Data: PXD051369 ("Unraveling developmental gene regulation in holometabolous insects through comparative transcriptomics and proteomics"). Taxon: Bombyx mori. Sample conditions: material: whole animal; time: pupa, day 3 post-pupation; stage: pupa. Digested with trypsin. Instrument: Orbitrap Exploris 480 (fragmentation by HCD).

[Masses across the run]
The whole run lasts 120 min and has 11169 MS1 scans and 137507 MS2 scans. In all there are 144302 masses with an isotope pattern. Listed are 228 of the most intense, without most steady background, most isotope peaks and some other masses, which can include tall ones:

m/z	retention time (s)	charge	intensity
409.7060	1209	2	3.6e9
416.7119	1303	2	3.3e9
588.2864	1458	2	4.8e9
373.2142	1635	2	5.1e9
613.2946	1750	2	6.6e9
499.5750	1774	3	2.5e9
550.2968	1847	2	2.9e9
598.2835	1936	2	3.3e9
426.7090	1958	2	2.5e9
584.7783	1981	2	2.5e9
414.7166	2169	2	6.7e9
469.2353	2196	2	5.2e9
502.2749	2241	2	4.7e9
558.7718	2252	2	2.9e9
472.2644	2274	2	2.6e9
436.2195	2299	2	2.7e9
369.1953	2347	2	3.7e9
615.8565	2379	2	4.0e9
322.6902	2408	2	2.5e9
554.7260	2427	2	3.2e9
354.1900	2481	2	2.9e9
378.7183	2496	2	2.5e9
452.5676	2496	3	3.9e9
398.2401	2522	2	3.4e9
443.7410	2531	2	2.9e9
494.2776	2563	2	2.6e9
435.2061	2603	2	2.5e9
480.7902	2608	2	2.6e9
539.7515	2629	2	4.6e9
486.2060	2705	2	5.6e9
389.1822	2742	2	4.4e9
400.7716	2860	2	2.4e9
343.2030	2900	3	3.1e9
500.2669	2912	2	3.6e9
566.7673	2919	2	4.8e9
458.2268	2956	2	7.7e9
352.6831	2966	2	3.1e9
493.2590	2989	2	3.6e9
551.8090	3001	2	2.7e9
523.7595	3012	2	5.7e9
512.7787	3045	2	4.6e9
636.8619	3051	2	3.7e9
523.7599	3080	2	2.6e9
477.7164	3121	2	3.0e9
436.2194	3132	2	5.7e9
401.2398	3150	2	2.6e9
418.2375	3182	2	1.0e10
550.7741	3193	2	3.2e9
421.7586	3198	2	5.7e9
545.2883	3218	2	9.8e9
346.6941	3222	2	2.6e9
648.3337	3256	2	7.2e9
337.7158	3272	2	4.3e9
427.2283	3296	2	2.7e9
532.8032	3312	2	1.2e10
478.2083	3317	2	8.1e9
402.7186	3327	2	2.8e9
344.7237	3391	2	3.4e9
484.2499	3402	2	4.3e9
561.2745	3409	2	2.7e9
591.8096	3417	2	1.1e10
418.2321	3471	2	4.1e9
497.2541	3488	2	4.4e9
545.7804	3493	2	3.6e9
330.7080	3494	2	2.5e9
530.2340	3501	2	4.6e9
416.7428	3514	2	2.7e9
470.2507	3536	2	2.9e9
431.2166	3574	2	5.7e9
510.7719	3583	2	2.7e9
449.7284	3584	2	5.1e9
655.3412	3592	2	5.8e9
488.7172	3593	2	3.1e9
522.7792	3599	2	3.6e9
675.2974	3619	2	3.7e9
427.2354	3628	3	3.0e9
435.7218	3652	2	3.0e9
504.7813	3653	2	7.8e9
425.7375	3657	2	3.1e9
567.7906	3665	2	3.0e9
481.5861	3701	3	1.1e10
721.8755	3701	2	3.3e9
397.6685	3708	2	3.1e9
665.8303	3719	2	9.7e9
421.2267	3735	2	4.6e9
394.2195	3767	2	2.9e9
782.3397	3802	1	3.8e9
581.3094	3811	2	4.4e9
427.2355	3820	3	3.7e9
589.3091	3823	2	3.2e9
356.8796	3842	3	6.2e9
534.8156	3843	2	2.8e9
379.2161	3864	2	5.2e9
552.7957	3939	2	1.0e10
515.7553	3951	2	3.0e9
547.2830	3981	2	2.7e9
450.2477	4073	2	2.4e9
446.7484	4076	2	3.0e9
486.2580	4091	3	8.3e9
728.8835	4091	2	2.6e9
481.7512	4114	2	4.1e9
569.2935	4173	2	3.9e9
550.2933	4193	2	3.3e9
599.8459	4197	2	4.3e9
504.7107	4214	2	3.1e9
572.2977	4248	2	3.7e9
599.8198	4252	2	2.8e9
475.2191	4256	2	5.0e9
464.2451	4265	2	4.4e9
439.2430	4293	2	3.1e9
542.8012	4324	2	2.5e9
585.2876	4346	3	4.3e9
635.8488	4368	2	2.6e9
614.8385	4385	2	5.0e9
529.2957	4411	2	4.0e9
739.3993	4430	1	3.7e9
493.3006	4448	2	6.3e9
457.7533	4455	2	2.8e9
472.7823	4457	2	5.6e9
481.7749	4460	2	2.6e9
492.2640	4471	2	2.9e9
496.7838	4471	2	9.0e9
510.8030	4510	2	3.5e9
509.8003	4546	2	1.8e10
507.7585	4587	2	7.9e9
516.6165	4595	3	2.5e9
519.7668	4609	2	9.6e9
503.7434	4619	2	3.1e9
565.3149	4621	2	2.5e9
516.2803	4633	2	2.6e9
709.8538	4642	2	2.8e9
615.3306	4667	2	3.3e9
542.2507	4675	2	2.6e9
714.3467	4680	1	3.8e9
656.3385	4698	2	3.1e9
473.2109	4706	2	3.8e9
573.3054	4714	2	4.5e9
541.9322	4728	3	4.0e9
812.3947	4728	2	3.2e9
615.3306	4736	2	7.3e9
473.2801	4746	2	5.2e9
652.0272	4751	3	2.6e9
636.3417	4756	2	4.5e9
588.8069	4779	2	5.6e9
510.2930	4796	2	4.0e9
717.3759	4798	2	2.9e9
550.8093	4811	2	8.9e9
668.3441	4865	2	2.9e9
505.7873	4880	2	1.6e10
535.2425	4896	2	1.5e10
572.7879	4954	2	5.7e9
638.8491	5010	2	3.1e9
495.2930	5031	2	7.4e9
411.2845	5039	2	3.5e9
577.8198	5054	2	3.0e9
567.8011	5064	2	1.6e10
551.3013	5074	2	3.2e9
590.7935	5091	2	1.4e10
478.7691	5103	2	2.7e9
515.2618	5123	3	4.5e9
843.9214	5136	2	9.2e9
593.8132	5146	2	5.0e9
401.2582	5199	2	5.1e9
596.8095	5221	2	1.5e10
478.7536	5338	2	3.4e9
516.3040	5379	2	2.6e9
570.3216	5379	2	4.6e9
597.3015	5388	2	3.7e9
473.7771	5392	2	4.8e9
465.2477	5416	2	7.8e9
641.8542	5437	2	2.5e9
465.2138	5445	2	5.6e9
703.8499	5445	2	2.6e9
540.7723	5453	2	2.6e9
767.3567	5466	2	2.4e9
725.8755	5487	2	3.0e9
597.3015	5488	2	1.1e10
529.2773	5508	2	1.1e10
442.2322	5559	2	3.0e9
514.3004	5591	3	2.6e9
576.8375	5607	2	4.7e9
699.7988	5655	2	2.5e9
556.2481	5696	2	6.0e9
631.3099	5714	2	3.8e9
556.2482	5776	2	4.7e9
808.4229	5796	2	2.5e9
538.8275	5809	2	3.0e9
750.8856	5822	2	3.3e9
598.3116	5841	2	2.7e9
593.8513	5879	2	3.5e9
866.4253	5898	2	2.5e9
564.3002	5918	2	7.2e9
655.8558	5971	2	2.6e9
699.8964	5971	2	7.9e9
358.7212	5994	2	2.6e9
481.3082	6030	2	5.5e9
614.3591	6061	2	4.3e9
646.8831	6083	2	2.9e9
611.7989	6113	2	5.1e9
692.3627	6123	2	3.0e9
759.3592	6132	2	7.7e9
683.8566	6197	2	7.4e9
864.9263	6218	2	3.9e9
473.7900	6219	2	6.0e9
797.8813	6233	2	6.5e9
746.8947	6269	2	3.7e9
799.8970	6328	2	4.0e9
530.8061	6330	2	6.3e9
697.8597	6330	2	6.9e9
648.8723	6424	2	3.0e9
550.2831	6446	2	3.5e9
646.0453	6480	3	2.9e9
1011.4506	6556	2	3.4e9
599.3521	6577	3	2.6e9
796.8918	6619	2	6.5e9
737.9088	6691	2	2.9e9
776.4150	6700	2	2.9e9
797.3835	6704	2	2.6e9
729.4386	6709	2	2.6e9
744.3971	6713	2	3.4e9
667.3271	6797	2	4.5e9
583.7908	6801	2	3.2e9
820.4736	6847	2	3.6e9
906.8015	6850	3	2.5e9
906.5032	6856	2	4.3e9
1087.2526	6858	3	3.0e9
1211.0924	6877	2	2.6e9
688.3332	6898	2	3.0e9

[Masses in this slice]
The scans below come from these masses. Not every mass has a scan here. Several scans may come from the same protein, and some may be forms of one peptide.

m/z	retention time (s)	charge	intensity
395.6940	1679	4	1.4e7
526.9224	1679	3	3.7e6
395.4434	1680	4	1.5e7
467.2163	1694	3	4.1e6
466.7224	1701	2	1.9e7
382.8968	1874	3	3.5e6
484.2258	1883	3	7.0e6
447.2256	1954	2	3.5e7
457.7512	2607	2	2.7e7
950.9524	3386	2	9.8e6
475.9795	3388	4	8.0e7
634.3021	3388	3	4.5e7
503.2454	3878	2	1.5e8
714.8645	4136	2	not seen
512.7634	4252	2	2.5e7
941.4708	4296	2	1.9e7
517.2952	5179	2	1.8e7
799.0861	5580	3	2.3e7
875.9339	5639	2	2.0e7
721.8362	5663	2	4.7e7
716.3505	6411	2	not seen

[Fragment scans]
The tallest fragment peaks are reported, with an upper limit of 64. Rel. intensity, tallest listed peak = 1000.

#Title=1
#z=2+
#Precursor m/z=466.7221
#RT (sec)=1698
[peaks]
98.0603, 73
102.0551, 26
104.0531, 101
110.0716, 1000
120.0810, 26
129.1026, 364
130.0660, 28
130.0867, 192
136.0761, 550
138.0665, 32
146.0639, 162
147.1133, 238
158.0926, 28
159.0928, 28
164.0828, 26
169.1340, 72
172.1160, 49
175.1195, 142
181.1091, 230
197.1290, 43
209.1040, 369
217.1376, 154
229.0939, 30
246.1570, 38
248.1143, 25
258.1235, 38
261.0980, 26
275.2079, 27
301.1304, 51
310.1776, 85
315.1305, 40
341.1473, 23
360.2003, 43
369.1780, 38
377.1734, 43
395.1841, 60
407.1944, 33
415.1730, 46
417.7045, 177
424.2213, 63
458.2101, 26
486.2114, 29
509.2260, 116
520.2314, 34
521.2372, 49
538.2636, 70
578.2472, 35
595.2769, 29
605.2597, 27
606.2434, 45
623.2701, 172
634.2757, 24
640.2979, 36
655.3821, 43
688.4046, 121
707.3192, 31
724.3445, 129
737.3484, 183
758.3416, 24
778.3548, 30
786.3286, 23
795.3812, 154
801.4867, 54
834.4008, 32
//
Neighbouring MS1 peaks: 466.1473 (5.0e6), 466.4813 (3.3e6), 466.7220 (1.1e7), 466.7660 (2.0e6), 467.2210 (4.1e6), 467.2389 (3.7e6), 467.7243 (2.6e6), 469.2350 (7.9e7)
ID: HAWNNYK
Est. probability: 99%
Source protein: alpha-1,2-Mannosidase (A0A8R2LZ93)
Fragment annotation: 147.1133 is y1 | 310.1776 is y2 | 424.2213 is y3 | 538.2636 is y4 | 724.3445 is y5 | 795.3812 is y6 | 209.1040 is b2 | 395.1841 is b3 | 509.2260 is b4 | 623.2701 is b5 | 786.3286 is b6 | 129.1026 is y1-H2O | 130.0867 is y1-NH3 | 407.1944 is y3-NH3 | 521.2372 is y4-NH3 | 707.3192 is y5-NH3 | 778.3548 is y6-NH3 | 377.1734 is b3-H2O | 605.2597 is b5-H2O | 606.2434 is b5-NH3 | 181.1091 is a2 | 595.2769 is a5 | 758.3416 is a6 | 458.2101 is prec-NH3++ | 229.0939 is NN internal | 258.1235 is AW internal | 301.1304 is WN internal | 415.1730 is WNN internal | 486.2114 is AWNN internal | 110.0716 is immonium H | 136.0761 is immonium Y | 159.0928 is immonium W

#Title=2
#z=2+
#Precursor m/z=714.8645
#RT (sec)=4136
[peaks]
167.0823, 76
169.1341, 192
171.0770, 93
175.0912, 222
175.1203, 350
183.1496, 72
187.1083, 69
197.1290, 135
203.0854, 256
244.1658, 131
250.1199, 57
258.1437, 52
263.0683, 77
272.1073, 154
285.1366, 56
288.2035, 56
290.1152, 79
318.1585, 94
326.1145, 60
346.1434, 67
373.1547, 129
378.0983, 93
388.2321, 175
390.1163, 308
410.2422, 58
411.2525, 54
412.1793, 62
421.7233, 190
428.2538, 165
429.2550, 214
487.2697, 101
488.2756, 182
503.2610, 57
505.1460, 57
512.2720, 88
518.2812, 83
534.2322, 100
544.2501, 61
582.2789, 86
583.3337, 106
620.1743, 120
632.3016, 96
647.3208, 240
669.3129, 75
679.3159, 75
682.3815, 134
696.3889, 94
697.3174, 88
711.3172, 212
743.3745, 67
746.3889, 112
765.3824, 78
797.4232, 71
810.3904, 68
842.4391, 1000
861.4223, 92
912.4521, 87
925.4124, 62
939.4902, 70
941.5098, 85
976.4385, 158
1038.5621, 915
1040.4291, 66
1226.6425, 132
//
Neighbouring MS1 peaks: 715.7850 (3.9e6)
ID: MASTPVPIEDNRV
Est. probability: 99%
Source protein: alpha-1,2-Mannosidase (A0A8R2LZ93)
Fragment annotation: 388.2321 is y3 | 503.2610 is y4 | 632.3016 is y5 | 842.4391 is y7 | 421.7233 is y7++ | 941.5098 is y8 | 1038.5621 is y9 | 1226.6425 is y11 | 203.0854 is b2 | 290.1152 is b3 | 797.4232 is b8 | 272.1073 is b3-H2O | 373.1547 is b4-H2O | 647.3208 is b12-H2O++ | 175.0912 is a2 | 169.1341 is PV-CO internal | 197.1290 is PV internal

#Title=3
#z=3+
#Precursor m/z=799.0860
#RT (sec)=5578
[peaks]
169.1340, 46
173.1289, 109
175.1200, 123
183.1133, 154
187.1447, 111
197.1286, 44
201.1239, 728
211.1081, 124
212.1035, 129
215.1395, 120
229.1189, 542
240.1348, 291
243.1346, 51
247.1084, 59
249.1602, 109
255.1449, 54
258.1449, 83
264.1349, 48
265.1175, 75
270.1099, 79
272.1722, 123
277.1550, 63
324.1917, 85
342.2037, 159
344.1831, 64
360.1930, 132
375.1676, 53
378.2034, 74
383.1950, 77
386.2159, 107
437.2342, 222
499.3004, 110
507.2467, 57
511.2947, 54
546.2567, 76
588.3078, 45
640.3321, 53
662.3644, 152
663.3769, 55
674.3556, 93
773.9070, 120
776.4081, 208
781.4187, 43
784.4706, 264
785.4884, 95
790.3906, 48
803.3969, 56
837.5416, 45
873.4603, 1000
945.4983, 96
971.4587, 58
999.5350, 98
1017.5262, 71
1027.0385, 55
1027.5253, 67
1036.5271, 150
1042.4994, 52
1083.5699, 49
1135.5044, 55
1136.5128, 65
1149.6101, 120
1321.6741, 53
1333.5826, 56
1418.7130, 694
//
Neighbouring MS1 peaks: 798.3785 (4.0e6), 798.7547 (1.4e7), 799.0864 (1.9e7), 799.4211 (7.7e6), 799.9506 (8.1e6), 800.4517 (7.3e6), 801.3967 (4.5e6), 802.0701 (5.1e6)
ID: EVLYTIEKPGDLYPNYINPR at M+1
Est. probability: 99%
Source protein: alpha-1,2-Mannosidase (A0A8R2LZ93)
Fragment annotation: 175.1200 is y1 | 272.1722 is y2 | 386.2159 is y3 | 499.3004 is y4 | 662.3644 is y5 | 776.4081 is y6 | 873.4603 is y7 | 437.2342 is y7++ | 1036.5271 is y8 | 1149.6101 is y9 | 1418.7130 is y12 | 773.9070 is y13++ | 945.4983 is y16++ | 1083.5699 is y18++ | 229.1189 is b2 | 342.2037 is b3 | 255.1449 is y2-NH3 | 211.1081 is b2-H2O | 324.1917 is b3-H2O | 588.3078 is b5-H2O | 201.1239 is a2 | 187.1447 is TI-CO internal | 197.1286 is TI-H2O internal | 212.1035 is PN internal | 215.1395 is TI internal | 240.1348 is EK-H2O internal | 243.1346 is IE internal | 247.1084 is YT-H2O internal | 249.1602 is LY-CO internal | 258.1449 is EK internal | 265.1175 is YT internal | 270.1099 is PGD internal | 277.1550 is LY internal | 344.1831 is TIE internal | 360.1930 is LYT-H2O internal | 375.1676 is YPN internal | 378.2034 is LYT internal | 383.1950 is PGDL internal | 507.2467 is YTIE internal | 546.2567 is PGDLY internal

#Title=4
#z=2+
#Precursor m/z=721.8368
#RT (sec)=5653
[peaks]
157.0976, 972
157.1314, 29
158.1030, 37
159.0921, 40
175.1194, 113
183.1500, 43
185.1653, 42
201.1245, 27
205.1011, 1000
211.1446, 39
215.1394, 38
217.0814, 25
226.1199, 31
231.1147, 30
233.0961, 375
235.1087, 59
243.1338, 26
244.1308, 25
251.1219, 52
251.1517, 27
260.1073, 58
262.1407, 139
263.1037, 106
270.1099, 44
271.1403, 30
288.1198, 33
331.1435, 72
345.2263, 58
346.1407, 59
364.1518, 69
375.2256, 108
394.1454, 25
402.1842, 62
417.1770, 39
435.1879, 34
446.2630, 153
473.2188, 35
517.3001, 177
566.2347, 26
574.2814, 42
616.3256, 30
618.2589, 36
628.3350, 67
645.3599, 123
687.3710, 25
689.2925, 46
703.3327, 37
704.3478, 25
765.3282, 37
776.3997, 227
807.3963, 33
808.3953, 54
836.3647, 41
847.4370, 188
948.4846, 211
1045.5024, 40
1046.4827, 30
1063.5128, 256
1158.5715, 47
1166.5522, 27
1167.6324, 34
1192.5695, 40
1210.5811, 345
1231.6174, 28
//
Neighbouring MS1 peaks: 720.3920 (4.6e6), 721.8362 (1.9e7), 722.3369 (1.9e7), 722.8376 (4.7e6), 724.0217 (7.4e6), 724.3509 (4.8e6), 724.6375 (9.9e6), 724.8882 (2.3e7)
ID: TMFDTAMQAALDK
Est. probability: 99%
Source protein: alpha-1,2-Mannosidase (A0A8R2LZ93)
Fragment annotation: 262.1407 is y2 | 375.2256 is y3 | 446.2630 is y4 | 517.3001 is y5 | 645.3599 is y6 | 776.3997 is y7 | 847.4370 is y8 | 948.4846 is y9 | 1063.5128 is y10 | 1210.5811 is y11 | 233.0961 is b2 | 244.1308 is y2-H2O | 628.3350 is y6-NH3 | 1045.5024 is y10-H2O | 1046.4827 is y10-NH3 | 1192.5695 is y11-H2O | 205.1011 is a2 | 217.0814 is DT internal | 235.1087 is FD-CO internal | 260.1073 is MQ internal | 263.1037 is FD internal | 270.1099 is DTA-H2O internal | 271.1403 is QAA internal | 288.1198 is DTA internal | 331.1435 is AMQ internal | 346.1407 is FDT-H2O internal | 364.1518 is FDT internal | 394.1454 is MFD internal | 402.1842 is AMQA internal | 435.1879 is FDTA internal

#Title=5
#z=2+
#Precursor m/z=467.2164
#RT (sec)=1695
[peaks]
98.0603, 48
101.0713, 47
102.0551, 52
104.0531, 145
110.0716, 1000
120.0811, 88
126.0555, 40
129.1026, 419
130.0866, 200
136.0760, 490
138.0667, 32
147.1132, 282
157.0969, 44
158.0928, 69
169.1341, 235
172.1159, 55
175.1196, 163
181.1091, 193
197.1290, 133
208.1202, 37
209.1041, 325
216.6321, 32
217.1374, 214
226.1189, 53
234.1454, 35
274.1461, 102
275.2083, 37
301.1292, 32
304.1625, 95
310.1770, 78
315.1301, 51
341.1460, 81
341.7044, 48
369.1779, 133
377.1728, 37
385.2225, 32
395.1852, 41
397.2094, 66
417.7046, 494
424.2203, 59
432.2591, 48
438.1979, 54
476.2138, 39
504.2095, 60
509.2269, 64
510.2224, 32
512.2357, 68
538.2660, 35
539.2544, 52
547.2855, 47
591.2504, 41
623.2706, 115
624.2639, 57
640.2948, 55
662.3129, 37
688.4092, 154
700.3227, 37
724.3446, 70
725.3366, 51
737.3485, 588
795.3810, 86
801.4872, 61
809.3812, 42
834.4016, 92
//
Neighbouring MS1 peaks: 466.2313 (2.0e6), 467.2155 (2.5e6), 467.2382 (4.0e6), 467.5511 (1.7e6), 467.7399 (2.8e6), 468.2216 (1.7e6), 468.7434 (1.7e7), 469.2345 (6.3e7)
ID: HAWNNYK at M+1
Est. probability: 85%
Alternative assignments: none of these (15%)
Source protein: alpha-1,2-Mannosidase (A0A8R2LZ93)
Fragment annotation: 147.1132 is y1 | 310.1770 is y2 | 424.2203 is y3 | 538.2660 is y4 | 724.3446 is y5 | 795.3810 is y6 | 209.1041 is b2 | 395.1852 is b3 | 509.2269 is b4 | 623.2706 is b5 | 129.1026 is y1-H2O | 130.0866 is y1-NH3 | 377.1728 is b3-H2O | 181.1091 is a2 | 110.0716 is immonium H | 136.0760 is immonium Y

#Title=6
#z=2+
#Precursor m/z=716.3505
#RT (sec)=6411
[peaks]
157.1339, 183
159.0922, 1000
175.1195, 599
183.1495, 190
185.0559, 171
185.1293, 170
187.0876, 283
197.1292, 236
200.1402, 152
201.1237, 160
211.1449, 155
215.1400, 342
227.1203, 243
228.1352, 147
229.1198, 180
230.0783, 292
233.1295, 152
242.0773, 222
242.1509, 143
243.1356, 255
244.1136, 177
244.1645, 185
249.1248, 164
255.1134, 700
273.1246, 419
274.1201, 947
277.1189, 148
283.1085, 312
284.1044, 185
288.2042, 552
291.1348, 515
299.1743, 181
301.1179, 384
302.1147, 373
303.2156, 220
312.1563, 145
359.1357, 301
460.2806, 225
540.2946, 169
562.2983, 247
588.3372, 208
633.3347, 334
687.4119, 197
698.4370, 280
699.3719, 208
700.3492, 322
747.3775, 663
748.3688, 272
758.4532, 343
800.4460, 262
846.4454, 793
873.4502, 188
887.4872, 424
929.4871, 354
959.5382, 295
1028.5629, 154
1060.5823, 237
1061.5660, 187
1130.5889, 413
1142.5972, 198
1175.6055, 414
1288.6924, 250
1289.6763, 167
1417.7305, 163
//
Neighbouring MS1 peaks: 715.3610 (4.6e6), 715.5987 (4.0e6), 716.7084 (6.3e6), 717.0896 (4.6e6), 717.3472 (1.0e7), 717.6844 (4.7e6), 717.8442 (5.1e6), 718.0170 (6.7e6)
ID: DWGWEAVQALEK
Est. probability: 99%
Source protein: alpha-1,2-Mannosidase (A0A8R2LZ93)
Fragment annotation: 460.2806 is y4 | 588.3372 is y5 | 687.4119 is y6 | 887.4872 is y8 | 1130.5889 is y10 | 302.1147 is b2 | 359.1357 is b3 | 284.1044 is b2-H2O | 274.1201 is a2 | 299.1743 is AVQ internal | 159.0922 is immonium W

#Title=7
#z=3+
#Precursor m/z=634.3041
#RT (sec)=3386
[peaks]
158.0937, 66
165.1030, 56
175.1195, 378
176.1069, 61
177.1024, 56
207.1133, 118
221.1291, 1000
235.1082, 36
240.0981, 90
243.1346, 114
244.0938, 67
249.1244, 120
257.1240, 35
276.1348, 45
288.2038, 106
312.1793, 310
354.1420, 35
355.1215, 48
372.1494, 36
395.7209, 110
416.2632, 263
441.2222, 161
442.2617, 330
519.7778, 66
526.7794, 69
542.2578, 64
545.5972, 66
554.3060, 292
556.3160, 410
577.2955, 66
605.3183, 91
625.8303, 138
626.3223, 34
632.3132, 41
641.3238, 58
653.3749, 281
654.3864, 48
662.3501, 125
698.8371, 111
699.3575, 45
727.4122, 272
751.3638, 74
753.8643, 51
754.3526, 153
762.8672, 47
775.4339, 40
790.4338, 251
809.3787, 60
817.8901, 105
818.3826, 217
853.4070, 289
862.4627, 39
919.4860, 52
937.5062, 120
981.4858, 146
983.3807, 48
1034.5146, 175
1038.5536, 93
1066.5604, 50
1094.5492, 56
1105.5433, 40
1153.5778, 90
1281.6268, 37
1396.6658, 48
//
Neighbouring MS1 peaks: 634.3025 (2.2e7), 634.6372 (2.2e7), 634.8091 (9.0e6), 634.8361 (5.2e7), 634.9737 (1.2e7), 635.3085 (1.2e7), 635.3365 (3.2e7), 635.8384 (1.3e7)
ID: TFQQDQDTFHVIEHR
Est. probability: 99%
Source protein: Tetraspanin (732926, Q1HQ39)
Fragment annotation: 175.1195 is y1 | 312.1793 is y2 | 441.2222 is y3 | 554.3060 is y4 | 653.3749 is y5 | 790.4338 is y6 | 395.7209 is y6++ | 937.5062 is y7 | 1038.5536 is y8 | 519.7778 is y8++ | 1153.5778 is y9 | 577.2955 is y9++ | 1281.6268 is y10 | 641.3238 is y10++ | 1396.6658 is y11 | 698.8371 is y11++ | 762.8672 is y12++ | 249.1244 is b2 | 158.0937 is y1-NH3 | 919.4860 is y7-H2O | 632.3132 is y10-H2O++ | 753.8643 is y12-H2O++ | 754.3526 is y12-NH3++ | 817.8901 is y13-H2O++ | 818.3826 is y13-NH3++ | 221.1291 is a2 | 243.1346 is IE internal | 244.0938 is QD internal | 257.1240 is QQ internal | 276.1348 is FQ internal

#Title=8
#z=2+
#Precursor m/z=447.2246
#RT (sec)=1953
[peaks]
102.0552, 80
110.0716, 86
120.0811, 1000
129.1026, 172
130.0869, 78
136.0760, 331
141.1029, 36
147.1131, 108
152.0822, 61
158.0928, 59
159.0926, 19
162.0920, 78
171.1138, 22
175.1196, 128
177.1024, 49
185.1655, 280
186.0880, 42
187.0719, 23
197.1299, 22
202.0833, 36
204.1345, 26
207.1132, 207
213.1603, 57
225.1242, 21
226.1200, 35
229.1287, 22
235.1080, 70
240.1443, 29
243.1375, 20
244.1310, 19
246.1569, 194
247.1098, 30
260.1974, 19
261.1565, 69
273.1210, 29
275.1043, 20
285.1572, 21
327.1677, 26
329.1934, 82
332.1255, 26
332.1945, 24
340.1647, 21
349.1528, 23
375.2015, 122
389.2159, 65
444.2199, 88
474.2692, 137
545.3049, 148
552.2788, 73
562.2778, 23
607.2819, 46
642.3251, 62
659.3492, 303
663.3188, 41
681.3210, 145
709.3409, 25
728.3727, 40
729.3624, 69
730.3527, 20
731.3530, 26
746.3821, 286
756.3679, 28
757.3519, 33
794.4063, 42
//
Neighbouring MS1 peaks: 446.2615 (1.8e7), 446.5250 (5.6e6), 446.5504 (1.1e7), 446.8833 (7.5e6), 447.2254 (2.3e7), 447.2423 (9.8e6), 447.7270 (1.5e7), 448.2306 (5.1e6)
ID: FSNAVEAR
Est. probability: 90%
Source protein: alpha-1,2-Mannosidase (A0A8R2LZ93)
Fragment annotation: 175.1196 is y1 | 246.1569 is y2 | 375.2015 is y3 | 474.2692 is y4 | 545.3049 is y5 | 659.3492 is y6 | 746.3821 is y7 | 235.1080 is b2 | 349.1528 is b3 | 158.0928 is y1-NH3 | 229.1287 is y2-NH3 | 642.3251 is y6-NH3 | 728.3727 is y7-H2O | 729.3624 is y7-NH3 | 332.1255 is b3-NH3 | 207.1132 is a2 | 171.1138 is AV internal | 186.0880 is NA internal | 202.0833 is SN internal | 273.1210 is SNA internal | 285.1572 is NAV internal | 102.0552 is immonium E | 120.0811 is immonium F
Further peaks fit a co-eluting peptide: VIEYGANK (2+, m/z 447.24): 147.1131 is y1 | 213.1603 is b2 | 261.1565 is y2 | 332.1945 is y3 | 389.2159 is y4 | 552.2788 is y5 | 681.3210 is y6 | 794.4063 is y7

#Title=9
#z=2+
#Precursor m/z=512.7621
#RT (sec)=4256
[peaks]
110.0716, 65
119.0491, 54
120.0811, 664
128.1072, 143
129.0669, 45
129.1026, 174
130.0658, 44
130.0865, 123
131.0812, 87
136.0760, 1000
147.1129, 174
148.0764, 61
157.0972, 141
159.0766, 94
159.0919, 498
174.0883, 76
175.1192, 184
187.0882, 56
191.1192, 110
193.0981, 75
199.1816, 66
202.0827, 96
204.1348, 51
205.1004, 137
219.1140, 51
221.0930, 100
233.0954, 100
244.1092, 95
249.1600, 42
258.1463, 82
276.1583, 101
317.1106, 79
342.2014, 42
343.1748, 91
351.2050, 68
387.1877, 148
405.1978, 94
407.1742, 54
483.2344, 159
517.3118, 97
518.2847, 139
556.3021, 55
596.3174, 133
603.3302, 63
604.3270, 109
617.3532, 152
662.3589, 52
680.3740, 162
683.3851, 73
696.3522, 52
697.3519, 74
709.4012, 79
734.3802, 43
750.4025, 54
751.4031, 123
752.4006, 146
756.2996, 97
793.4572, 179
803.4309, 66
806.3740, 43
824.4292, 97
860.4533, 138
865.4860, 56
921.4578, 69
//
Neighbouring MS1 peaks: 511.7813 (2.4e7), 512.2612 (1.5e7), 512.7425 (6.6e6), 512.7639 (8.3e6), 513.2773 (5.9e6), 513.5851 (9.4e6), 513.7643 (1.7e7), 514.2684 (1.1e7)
ID: YGWVIEEK at M+1
Est. probability: 99%
Source protein: alpha-1,2-Mannosidase (A0A8R2LZ93)
Fragment annotation: 147.1129 is y1 | 276.1583 is y2 | 405.1978 is y3 | 518.2847 is y4 | 617.3532 is y5 | 803.4309 is y6 | 860.4533 is y7 | 221.0930 is b2 | 407.1742 is b3 | 129.1026 is y1-H2O | 130.0865 is y1-NH3 | 258.1463 is y2-H2O | 387.1877 is y3-H2O | 193.0981 is a2 | 342.2014 is VIE internal | 136.0760 is immonium Y | 159.0919 is immonium W

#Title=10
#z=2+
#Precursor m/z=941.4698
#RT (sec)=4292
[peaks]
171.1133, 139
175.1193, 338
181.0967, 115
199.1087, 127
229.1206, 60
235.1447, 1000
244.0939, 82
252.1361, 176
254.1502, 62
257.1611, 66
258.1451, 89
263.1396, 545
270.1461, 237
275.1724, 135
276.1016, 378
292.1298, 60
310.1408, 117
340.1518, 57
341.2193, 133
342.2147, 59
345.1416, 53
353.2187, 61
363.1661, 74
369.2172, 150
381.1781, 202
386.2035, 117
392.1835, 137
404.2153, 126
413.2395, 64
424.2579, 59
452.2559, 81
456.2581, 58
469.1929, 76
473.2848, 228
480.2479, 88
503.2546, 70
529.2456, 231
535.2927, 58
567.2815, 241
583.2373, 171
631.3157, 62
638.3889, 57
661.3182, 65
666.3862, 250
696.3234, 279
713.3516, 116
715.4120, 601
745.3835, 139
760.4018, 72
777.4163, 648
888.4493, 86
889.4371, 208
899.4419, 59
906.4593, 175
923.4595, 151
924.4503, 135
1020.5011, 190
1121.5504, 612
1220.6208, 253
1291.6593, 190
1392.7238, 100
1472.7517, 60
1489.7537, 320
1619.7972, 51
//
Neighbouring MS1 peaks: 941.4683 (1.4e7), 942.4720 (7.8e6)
ID: YVEPTAVTNEPLYEQK at M+1
Est. probability: 99%
Source protein: DNA replication licensing factor MCM4 (A0A8R2M3X2)
Fragment annotation: 275.1724 is y2 | 404.2153 is y3 | 567.2815 is y4 | 777.4163 is y6 | 906.4593 is y7 | 1020.5011 is y8 | 1121.5504 is y9 | 1220.6208 is y10 | 1291.6593 is y11 | 1489.7537 is y13 | 745.3835 is y13++ | 263.1396 is b2 | 392.1835 is b3 | 661.3182 is b6 | 257.1611 is y2-H2O | 258.1451 is y2-NH3 | 386.2035 is y3-H2O | 888.4493 is y7-H2O | 889.4371 is y7-NH3 | 235.1447 is a2 | 171.1133 is AV internal | 181.0967 is PT-H2O internal | 199.1087 is PT internal | 229.1206 is VE internal | 244.0939 is NE internal | 252.1361 is PTA-H2O internal | 270.1461 is PTA internal | 345.1416 is TNE internal | 369.2172 is PTAV internal | 503.2546 is EPLY internal

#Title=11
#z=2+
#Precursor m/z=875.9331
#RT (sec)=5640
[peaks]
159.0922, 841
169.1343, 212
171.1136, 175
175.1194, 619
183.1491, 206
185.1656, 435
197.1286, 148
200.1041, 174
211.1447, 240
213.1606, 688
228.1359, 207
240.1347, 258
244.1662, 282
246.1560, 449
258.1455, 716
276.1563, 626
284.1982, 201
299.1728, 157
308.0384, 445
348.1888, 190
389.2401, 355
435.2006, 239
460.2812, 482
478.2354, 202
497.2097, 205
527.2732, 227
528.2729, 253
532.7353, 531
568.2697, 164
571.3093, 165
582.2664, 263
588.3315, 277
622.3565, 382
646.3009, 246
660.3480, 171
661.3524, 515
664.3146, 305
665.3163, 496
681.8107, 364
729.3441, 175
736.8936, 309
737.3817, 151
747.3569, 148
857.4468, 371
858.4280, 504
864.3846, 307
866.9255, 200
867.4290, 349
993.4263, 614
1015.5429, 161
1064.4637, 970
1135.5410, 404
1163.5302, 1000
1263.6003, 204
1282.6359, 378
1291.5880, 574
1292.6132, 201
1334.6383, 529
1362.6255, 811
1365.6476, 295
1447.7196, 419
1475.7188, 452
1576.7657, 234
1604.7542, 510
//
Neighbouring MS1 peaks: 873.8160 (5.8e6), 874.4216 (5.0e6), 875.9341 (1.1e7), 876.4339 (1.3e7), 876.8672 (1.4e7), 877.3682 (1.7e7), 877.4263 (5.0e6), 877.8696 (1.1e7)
ID: YRDWGWEAVQALEK
Est. probability: 98%
Source protein: alpha-1,2-Mannosidase (A0A8R2LZ93)
Fragment annotation: 276.1563 is y2 | 389.2401 is y3 | 460.2812 is y4 | 588.3315 is y5 | 435.2006 is b3 | 864.3846 is b6 | 993.4263 is b7 | 497.2097 is b7++ | 1064.4637 is b8 | 532.7353 is b8++ | 1163.5302 is b9 | 582.2664 is b9++ | 1291.5880 is b10 | 646.3009 is b10++ | 1362.6255 is b11 | 681.8107 is b11++ | 1475.7188 is b12 | 1604.7542 is b13 | 258.1455 is y2-H2O | 571.3093 is y5-NH3 | 1135.5410 is a9 | 1263.6003 is a10 | 1334.6383 is a11 | 1447.7196 is a12 | 1576.7657 is a13 | 866.9255 is prec-H2O++ | 867.4290 is prec-NH3++ | 171.1136 is AV internal | 200.1041 is QA internal | 228.1359 is VQ internal | 299.1728 is AVQ internal | 159.0922 is immonium W

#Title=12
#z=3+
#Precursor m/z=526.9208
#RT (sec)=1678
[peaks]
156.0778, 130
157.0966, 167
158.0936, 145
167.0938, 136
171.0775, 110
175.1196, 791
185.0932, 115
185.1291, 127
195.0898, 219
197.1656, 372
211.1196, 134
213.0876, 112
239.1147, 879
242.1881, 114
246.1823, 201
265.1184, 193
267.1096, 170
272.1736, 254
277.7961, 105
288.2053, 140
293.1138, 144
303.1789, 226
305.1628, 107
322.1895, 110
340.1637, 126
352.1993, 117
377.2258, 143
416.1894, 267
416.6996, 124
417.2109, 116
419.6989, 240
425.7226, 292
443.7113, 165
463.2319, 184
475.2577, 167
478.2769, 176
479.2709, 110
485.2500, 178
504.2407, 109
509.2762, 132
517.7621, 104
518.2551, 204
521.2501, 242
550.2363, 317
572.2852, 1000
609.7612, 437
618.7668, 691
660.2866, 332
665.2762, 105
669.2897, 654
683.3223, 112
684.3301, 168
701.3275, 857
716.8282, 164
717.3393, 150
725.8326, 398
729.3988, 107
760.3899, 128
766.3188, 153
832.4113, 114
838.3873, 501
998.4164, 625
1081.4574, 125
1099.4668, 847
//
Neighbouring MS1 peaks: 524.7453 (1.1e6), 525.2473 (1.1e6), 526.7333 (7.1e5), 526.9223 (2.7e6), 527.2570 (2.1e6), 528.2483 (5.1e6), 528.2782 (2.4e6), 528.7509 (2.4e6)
ID: KLTHTC(cam)HESYFR
Est. probability: 99%
Source protein: alpha-1,2-Mannosidase (A0A8R2LZ93)
Fragment annotation: 175.1196 is y1 | 322.1895 is y2 | 485.2500 is y3 | 572.2852 is y4 | 701.3275 is y5 | 838.3873 is y6 | 419.6989 is y6++ | 998.4164 is y7 | 1099.4668 is y8 | 550.2363 is y8++ | 618.7668 is y9++ | 669.2897 is y10++ | 725.8326 is y11++ | 242.1881 is b2 | 504.2407 is b8++ | 158.0936 is y1-NH3 | 305.1628 is y2-NH3 | 683.3223 is y5-H2O | 1081.4574 is y8-H2O | 609.7612 is y9-H2O++ | 660.2866 is y10-H2O++ | 716.8282 is y11-H2O++ | 521.2501 is prec-NH3+++ | 211.1196 is TH-CO internal | 239.1147 is TH internal | 267.1096 is HE internal | 340.1637 is THT internal | 352.1993 is LTH internal

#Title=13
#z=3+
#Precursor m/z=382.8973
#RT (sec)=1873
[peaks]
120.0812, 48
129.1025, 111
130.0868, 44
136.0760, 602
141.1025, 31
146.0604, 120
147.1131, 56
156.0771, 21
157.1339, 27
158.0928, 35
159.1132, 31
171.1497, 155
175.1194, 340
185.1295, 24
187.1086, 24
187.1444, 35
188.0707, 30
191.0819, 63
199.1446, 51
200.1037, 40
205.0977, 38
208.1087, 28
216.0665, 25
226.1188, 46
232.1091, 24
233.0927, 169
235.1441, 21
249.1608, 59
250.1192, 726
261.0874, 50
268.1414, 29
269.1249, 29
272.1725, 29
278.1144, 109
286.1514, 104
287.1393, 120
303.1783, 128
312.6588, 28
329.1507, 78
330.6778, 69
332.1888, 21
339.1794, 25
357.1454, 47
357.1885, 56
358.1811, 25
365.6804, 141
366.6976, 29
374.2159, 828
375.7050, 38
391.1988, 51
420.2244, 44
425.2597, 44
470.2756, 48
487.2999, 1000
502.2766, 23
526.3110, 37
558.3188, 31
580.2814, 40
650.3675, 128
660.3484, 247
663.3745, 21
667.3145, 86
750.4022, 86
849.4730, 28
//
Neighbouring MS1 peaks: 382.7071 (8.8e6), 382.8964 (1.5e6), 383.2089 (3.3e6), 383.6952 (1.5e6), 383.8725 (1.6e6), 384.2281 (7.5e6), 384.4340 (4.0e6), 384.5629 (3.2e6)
ID: VVVVSHTHIR
Est. probability: 90%
Source protein: DNA replication licensing factor MCM4 (A0A8R2M3X2)
Fragment annotation: 175.1194 is y1 | 425.2597 is y3 | 526.3110 is y4 | 663.3745 is y5 | 332.1888 is y5++ | 750.4022 is y6 | 375.7050 is y6++ | 849.4730 is y7 | 199.1446 is b2 | 158.0928 is y1-NH3 | 366.6976 is y6-H2O++ | 171.1497 is a2

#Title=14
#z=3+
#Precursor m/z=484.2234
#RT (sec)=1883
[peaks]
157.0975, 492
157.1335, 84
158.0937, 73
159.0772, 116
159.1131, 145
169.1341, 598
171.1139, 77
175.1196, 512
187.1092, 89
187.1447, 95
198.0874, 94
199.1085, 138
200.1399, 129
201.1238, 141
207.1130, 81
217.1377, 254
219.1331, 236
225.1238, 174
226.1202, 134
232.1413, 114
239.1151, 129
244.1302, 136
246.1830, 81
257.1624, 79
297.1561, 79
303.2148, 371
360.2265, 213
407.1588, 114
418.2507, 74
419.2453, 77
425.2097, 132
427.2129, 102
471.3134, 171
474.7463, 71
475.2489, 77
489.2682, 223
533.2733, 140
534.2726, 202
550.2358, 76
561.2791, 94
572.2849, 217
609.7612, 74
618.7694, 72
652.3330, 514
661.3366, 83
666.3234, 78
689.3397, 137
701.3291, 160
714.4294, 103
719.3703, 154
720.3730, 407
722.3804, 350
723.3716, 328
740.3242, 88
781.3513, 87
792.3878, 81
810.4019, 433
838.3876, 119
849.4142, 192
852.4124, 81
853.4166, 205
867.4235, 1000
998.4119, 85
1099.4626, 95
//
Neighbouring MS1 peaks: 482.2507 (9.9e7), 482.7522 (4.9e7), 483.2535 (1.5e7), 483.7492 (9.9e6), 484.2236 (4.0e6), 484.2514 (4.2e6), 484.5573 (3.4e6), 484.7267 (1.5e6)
Relative to scan 12, this peptide measures about 128.09 Da lighter. The peaks in common include that scan's y1, y4, y5, y6, y7, y8, y8++ and y9++.
ID: LTHTC(cam)HESYFR
Est. probability: 90%
Source protein: alpha-1,2-Mannosidase (A0A8R2LZ93)
Fragment annotation: 175.1196 is y1 | 572.2849 is y4 | 701.3291 is y5 | 838.3876 is y6 | 998.4119 is y7 | 1099.4626 is y8 | 550.2358 is y8++ | 618.7694 is y9++ | 158.0937 is y1-NH3 | 609.7612 is y9-H2O++ | 187.1447 is a2
Further peaks fit a co-eluting peptide: VGSAYENVK (2+, m/z 483.75): 157.0975 is b2 | 244.1302 is b3 | 246.1830 is y2 | 360.2265 is y3 | 489.2682 is y4 | 652.3330 is y5 | 723.3716 is y6 | 810.4019 is y7 | 867.4235 is y8

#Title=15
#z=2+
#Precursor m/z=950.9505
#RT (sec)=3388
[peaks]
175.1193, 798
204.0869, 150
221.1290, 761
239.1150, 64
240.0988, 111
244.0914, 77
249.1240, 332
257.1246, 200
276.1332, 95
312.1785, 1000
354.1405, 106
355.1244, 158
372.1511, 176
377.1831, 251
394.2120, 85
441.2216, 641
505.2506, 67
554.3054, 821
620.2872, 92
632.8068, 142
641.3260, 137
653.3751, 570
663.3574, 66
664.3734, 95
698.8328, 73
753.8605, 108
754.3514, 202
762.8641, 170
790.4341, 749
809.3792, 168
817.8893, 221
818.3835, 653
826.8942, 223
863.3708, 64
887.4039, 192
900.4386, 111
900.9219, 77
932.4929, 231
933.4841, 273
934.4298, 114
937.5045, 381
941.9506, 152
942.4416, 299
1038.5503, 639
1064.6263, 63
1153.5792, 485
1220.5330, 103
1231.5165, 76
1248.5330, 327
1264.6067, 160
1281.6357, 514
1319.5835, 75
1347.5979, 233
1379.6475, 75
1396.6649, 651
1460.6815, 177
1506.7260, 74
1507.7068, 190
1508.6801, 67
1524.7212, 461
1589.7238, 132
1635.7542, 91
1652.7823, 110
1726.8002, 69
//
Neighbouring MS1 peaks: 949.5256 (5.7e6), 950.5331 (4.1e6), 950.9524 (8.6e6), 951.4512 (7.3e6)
The same neutral mass as scan 7, at another charge and at about the same time. Recurring here: that scan's y7, y8, y9, y10, y10++, y11, y11++ and y12++.
ID: TFQQDQDTFHVIEHR
Est. probability: 99%
Source protein: Tetraspanin (732926, Q1HQ39)
Fragment annotation: 175.1193 is y1 | 312.1785 is y2 | 441.2216 is y3 | 554.3054 is y4 | 653.3751 is y5 | 790.4341 is y6 | 937.5045 is y7 | 1038.5503 is y8 | 1153.5792 is y9 | 1281.6357 is y10 | 641.3260 is y10++ | 1396.6649 is y11 | 698.8328 is y11++ | 1524.7212 is y12 | 762.8641 is y12++ | 1652.7823 is y13 | 826.8942 is y13++ | 249.1240 is b2 | 377.1831 is b3 | 1248.5330 is b10 | 1347.5979 is b11 | 1460.6815 is b12 | 1589.7238 is b13 | 1726.8002 is b14 | 1264.6067 is y10-NH3 | 632.8068 is y10-NH3++ | 1379.6475 is y11-NH3 | 1507.7068 is y12-NH3 | 753.8605 is y12-H2O++ | 754.3514 is y12-NH3++ | 1635.7542 is y13-NH3 | 817.8893 is y13-H2O++ | 818.3835 is y13-NH3++ | 221.1290 is a2 | 1220.5330 is a10 | 941.9506 is prec-H2O++ | 942.4416 is prec-NH3++ | 244.0914 is QD internal | 257.1246 is QQ internal | 276.1332 is FQ internal | 372.1511 is QQD internal

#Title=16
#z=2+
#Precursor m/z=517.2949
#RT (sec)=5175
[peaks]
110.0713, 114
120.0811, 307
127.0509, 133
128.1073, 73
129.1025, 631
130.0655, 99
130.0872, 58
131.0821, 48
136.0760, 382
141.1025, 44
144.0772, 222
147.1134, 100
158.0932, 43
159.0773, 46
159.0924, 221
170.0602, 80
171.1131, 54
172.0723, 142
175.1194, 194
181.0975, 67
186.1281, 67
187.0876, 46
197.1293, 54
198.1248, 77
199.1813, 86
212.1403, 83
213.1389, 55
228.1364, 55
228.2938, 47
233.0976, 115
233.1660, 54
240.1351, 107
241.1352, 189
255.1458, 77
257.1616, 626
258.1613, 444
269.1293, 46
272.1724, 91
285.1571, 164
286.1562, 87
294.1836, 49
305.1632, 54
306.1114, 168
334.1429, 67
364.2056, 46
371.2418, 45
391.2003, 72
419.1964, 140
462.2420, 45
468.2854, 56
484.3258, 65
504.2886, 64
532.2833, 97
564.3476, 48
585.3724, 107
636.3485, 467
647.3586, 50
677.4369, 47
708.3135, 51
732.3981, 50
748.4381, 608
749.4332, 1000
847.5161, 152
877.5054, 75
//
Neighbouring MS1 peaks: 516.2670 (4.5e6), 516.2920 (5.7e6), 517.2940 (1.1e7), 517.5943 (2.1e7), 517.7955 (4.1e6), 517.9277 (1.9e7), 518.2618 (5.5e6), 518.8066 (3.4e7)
ID: WVYTLVPR
Est. probability: 99%
Source protein: DNA replication licensing factor MCM4 (A0A8R2M3X2)
Fragment annotation: 175.1194 is y1 | 272.1724 is y2 | 371.2418 is y3 | 484.3258 is y4 | 585.3724 is y5 | 748.4381 is y6 | 286.1562 is b2 | 158.0932 is y1-NH3 | 255.1458 is y2-NH3 | 258.1613 is a2 | 136.0760 is immonium Y | 159.0924 is immonium W

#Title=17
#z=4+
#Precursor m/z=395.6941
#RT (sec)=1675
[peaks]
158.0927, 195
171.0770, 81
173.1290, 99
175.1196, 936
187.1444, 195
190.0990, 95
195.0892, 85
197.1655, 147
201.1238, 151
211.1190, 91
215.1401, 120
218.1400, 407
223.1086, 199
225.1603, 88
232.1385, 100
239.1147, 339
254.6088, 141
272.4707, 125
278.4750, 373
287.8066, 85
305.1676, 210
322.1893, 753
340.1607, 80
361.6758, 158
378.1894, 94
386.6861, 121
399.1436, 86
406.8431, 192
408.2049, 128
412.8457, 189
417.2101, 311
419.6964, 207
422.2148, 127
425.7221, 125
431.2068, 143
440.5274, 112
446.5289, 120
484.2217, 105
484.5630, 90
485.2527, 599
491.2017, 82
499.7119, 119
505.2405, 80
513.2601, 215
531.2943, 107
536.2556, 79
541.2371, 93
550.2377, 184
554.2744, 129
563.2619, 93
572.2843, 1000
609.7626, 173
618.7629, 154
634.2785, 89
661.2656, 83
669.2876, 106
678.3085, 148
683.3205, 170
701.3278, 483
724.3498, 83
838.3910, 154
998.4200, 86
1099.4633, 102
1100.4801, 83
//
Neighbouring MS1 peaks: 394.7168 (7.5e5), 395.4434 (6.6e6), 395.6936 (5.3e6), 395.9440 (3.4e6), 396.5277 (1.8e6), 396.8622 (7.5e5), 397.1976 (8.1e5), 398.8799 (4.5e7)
ID: KLTHTC(cam)HESYFR at M+1
Est. probability: 99%
Source protein: alpha-1,2-Mannosidase (A0A8R2LZ93)
Fragment annotation: 175.1196 is y1 | 322.1893 is y2 | 485.2527 is y3 | 572.2843 is y4 | 701.3278 is y5 | 838.3910 is y6 | 419.6964 is y6++ | 998.4200 is y7 | 499.7119 is y7++ | 1099.4633 is y8 | 550.2377 is y8++ | 618.7629 is y9++ | 412.8457 is y9+++ | 669.2876 is y10++ | 446.5289 is y10+++ | 484.2217 is y11+++ | 158.0927 is y1-NH3 | 554.2744 is y4-H2O | 683.3205 is y5-H2O | 491.2017 is y7-NH3++ | 541.2371 is y8-H2O++ | 609.7626 is y9-H2O++ | 225.1603 is b2-NH3 | 232.1385 is b4-NH3++ | 724.3498 is b6-NH3 | 431.2068 is b7-NH3++ | 187.1444 is LT-CO internal | 211.1190 is TH-CO internal | 215.1401 is LT internal | 239.1147 is TH internal | 340.1607 is THT internal | 399.1436 is HTC(cam) internal

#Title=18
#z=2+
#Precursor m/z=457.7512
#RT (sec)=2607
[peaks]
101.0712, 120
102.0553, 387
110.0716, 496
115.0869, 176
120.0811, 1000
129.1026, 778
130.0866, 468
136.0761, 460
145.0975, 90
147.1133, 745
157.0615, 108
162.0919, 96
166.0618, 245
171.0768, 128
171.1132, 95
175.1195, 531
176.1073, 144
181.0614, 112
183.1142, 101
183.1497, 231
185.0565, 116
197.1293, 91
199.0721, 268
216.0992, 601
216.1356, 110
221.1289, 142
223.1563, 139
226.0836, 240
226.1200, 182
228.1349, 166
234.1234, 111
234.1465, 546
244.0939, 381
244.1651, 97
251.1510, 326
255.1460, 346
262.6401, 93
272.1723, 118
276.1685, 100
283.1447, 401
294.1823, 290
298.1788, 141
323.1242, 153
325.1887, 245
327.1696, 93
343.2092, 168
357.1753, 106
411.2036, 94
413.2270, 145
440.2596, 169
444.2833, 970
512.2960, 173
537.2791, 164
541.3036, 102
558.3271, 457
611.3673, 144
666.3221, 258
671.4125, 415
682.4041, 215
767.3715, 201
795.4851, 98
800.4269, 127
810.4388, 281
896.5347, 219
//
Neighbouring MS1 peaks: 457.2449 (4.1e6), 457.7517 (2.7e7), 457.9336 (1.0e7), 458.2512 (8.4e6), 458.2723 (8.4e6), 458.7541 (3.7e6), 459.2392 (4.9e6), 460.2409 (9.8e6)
ID: NELNPISK
Est. probability: 99%
Source protein: alpha-1,2-Mannosidase (A0A8R2LZ93)
Fragment annotation: 147.1133 is y1 | 234.1465 is y2 | 444.2833 is y4 | 558.3271 is y5 | 671.4125 is y6 | 244.0939 is b2 | 357.1753 is b3 | 129.1026 is y1-H2O | 130.0866 is y1-NH3 | 216.1356 is y2-H2O | 541.3036 is y5-NH3 | 226.0836 is b2-H2O | 216.0992 is a2 | 298.1788 is PIS internal | 325.1887 is LNP internal | 102.0553 is immonium E
Further peaks fit a co-eluting peptide: LHPQTLAVVHTR (3+, m/z 457.93): 175.1195 is y1 | 251.1510 is b2 | 276.1685 is y2 | 413.2270 is y3 | 512.2960 is y4 | 611.3673 is y5 | 682.4041 is y6 | 795.4851 is y7 | 896.5347 is y8

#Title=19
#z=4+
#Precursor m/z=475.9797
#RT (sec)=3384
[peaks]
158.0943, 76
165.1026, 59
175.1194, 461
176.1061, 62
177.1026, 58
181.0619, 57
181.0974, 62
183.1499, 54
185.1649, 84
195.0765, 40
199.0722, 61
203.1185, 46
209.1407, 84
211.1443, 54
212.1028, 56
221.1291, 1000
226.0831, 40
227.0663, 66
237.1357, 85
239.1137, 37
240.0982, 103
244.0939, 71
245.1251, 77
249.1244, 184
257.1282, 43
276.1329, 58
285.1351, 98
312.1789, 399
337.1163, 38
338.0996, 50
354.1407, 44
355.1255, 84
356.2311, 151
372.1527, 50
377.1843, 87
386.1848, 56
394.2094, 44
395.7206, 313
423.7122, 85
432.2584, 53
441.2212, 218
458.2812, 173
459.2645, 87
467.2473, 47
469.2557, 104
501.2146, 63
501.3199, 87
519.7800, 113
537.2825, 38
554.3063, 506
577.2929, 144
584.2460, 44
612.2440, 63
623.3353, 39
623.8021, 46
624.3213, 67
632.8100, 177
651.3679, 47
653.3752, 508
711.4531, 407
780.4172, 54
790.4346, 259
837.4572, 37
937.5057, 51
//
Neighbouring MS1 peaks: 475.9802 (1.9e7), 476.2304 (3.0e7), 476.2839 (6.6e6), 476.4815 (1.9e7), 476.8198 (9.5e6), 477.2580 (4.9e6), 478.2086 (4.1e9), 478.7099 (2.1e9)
The same neutral mass as scan 7, at another charge and at about the same time. Shared peaks include that scan's y3, y4, y5, y6, y6++, y7, y8++ and y9++.
ID: TFQQDQDTFHVIEHR
Est. probability: 99%
Source protein: Tetraspanin (732926, Q1HQ39)
Fragment annotation: 175.1194 is y1 | 312.1789 is y2 | 441.2212 is y3 | 554.3063 is y4 | 653.3752 is y5 | 790.4346 is y6 | 395.7206 is y6++ | 937.5057 is y7 | 469.2557 is y7++ | 519.7800 is y8++ | 577.2929 is y9++ | 249.1244 is b2 | 377.1843 is b3 | 158.0943 is y1-NH3 | 537.2825 is y4-NH3 | 632.8100 is y10-NH3++ | 221.1291 is a2 | 209.1407 is HV-CO internal | 237.1357 is HV internal | 244.0939 is QD internal | 276.1329 is FQ internal | 285.1351 is FH internal | 372.1527 is QQD internal | 386.1848 is TFH internal | 501.2146 is DTFH internal

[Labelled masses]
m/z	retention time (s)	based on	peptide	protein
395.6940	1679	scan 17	KLTHTC(cam)HESYFR at M+1	alpha-1,2-Mannosidase (A0A8R2LZ93)
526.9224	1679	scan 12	KLTHTC(cam)HESYFR	alpha-1,2-Mannosidase (A0A8R2LZ93)
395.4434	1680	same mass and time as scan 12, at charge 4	KLTHTC(cam)HESYFR	alpha-1,2-Mannosidase (A0A8R2LZ93)
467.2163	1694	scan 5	HAWNNYK at M+1	alpha-1,2-Mannosidase (A0A8R2LZ93)
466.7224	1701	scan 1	HAWNNYK	alpha-1,2-Mannosidase (A0A8R2LZ93)
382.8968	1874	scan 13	VVVVSHTHIR	DNA replication licensing factor MCM4 (A0A8R2M3X2)
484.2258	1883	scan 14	LTHTC(cam)HESYFR	alpha-1,2-Mannosidase (A0A8R2LZ93)
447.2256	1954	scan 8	FSNAVEAR	alpha-1,2-Mannosidase (A0A8R2LZ93)
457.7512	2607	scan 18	NELNPISK	alpha-1,2-Mannosidase (A0A8R2LZ93)
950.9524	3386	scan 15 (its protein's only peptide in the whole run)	TFQQDQDTFHVIEHR	Tetraspanin (Q1HQ39) (rests on one peptide)
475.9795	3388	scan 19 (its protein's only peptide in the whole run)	TFQQDQDTFHVIEHR	Tetraspanin (Q1HQ39) (rests on one peptide)
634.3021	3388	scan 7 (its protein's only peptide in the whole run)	TFQQDQDTFHVIEHR	Tetraspanin (Q1HQ39) (rests on one peptide)
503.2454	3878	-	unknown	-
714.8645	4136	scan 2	MASTPVPIEDNRV	alpha-1,2-Mannosidase (A0A8R2LZ93)
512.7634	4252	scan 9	YGWVIEEK at M+1	alpha-1,2-Mannosidase (A0A8R2LZ93)
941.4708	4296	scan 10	YVEPTAVTNEPLYEQK at M+1	DNA replication licensing factor MCM4 (A0A8R2M3X2)
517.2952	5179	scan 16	WVYTLVPR	DNA replication licensing factor MCM4 (A0A8R2M3X2)
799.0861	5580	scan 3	EVLYTIEKPGDLYPNYINPR at M+1	alpha-1,2-Mannosidase (A0A8R2LZ93)
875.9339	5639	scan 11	YRDWGWEAVQALEK	alpha-1,2-Mannosidase (A0A8R2LZ93)
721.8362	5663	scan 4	TMFDTAMQAALDK	alpha-1,2-Mannosidase (A0A8R2LZ93)
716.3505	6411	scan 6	DWGWEAVQALEK	alpha-1,2-Mannosidase (A0A8R2LZ93)

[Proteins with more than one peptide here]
- Scans 1, 2, 3, 4, 5, 6, 8, 9, 11, 12, 14, 17 and 18: 11 peptides of alpha-1,2-Mannosidase (A0A8R2LZ93). These scans cover residues 81-87, 94-101, 255-274, 312-324, 341-348, 381-392, 404-411, 442-455 and 527-539 of its 539 residues.
- Scans 10, 13 and 16: 3 peptides of DNA replication licensing factor MCM4 (A0A8R2M3X2). These scans cover residues 171-186, 510-517 and 843-852 of its 854 residues.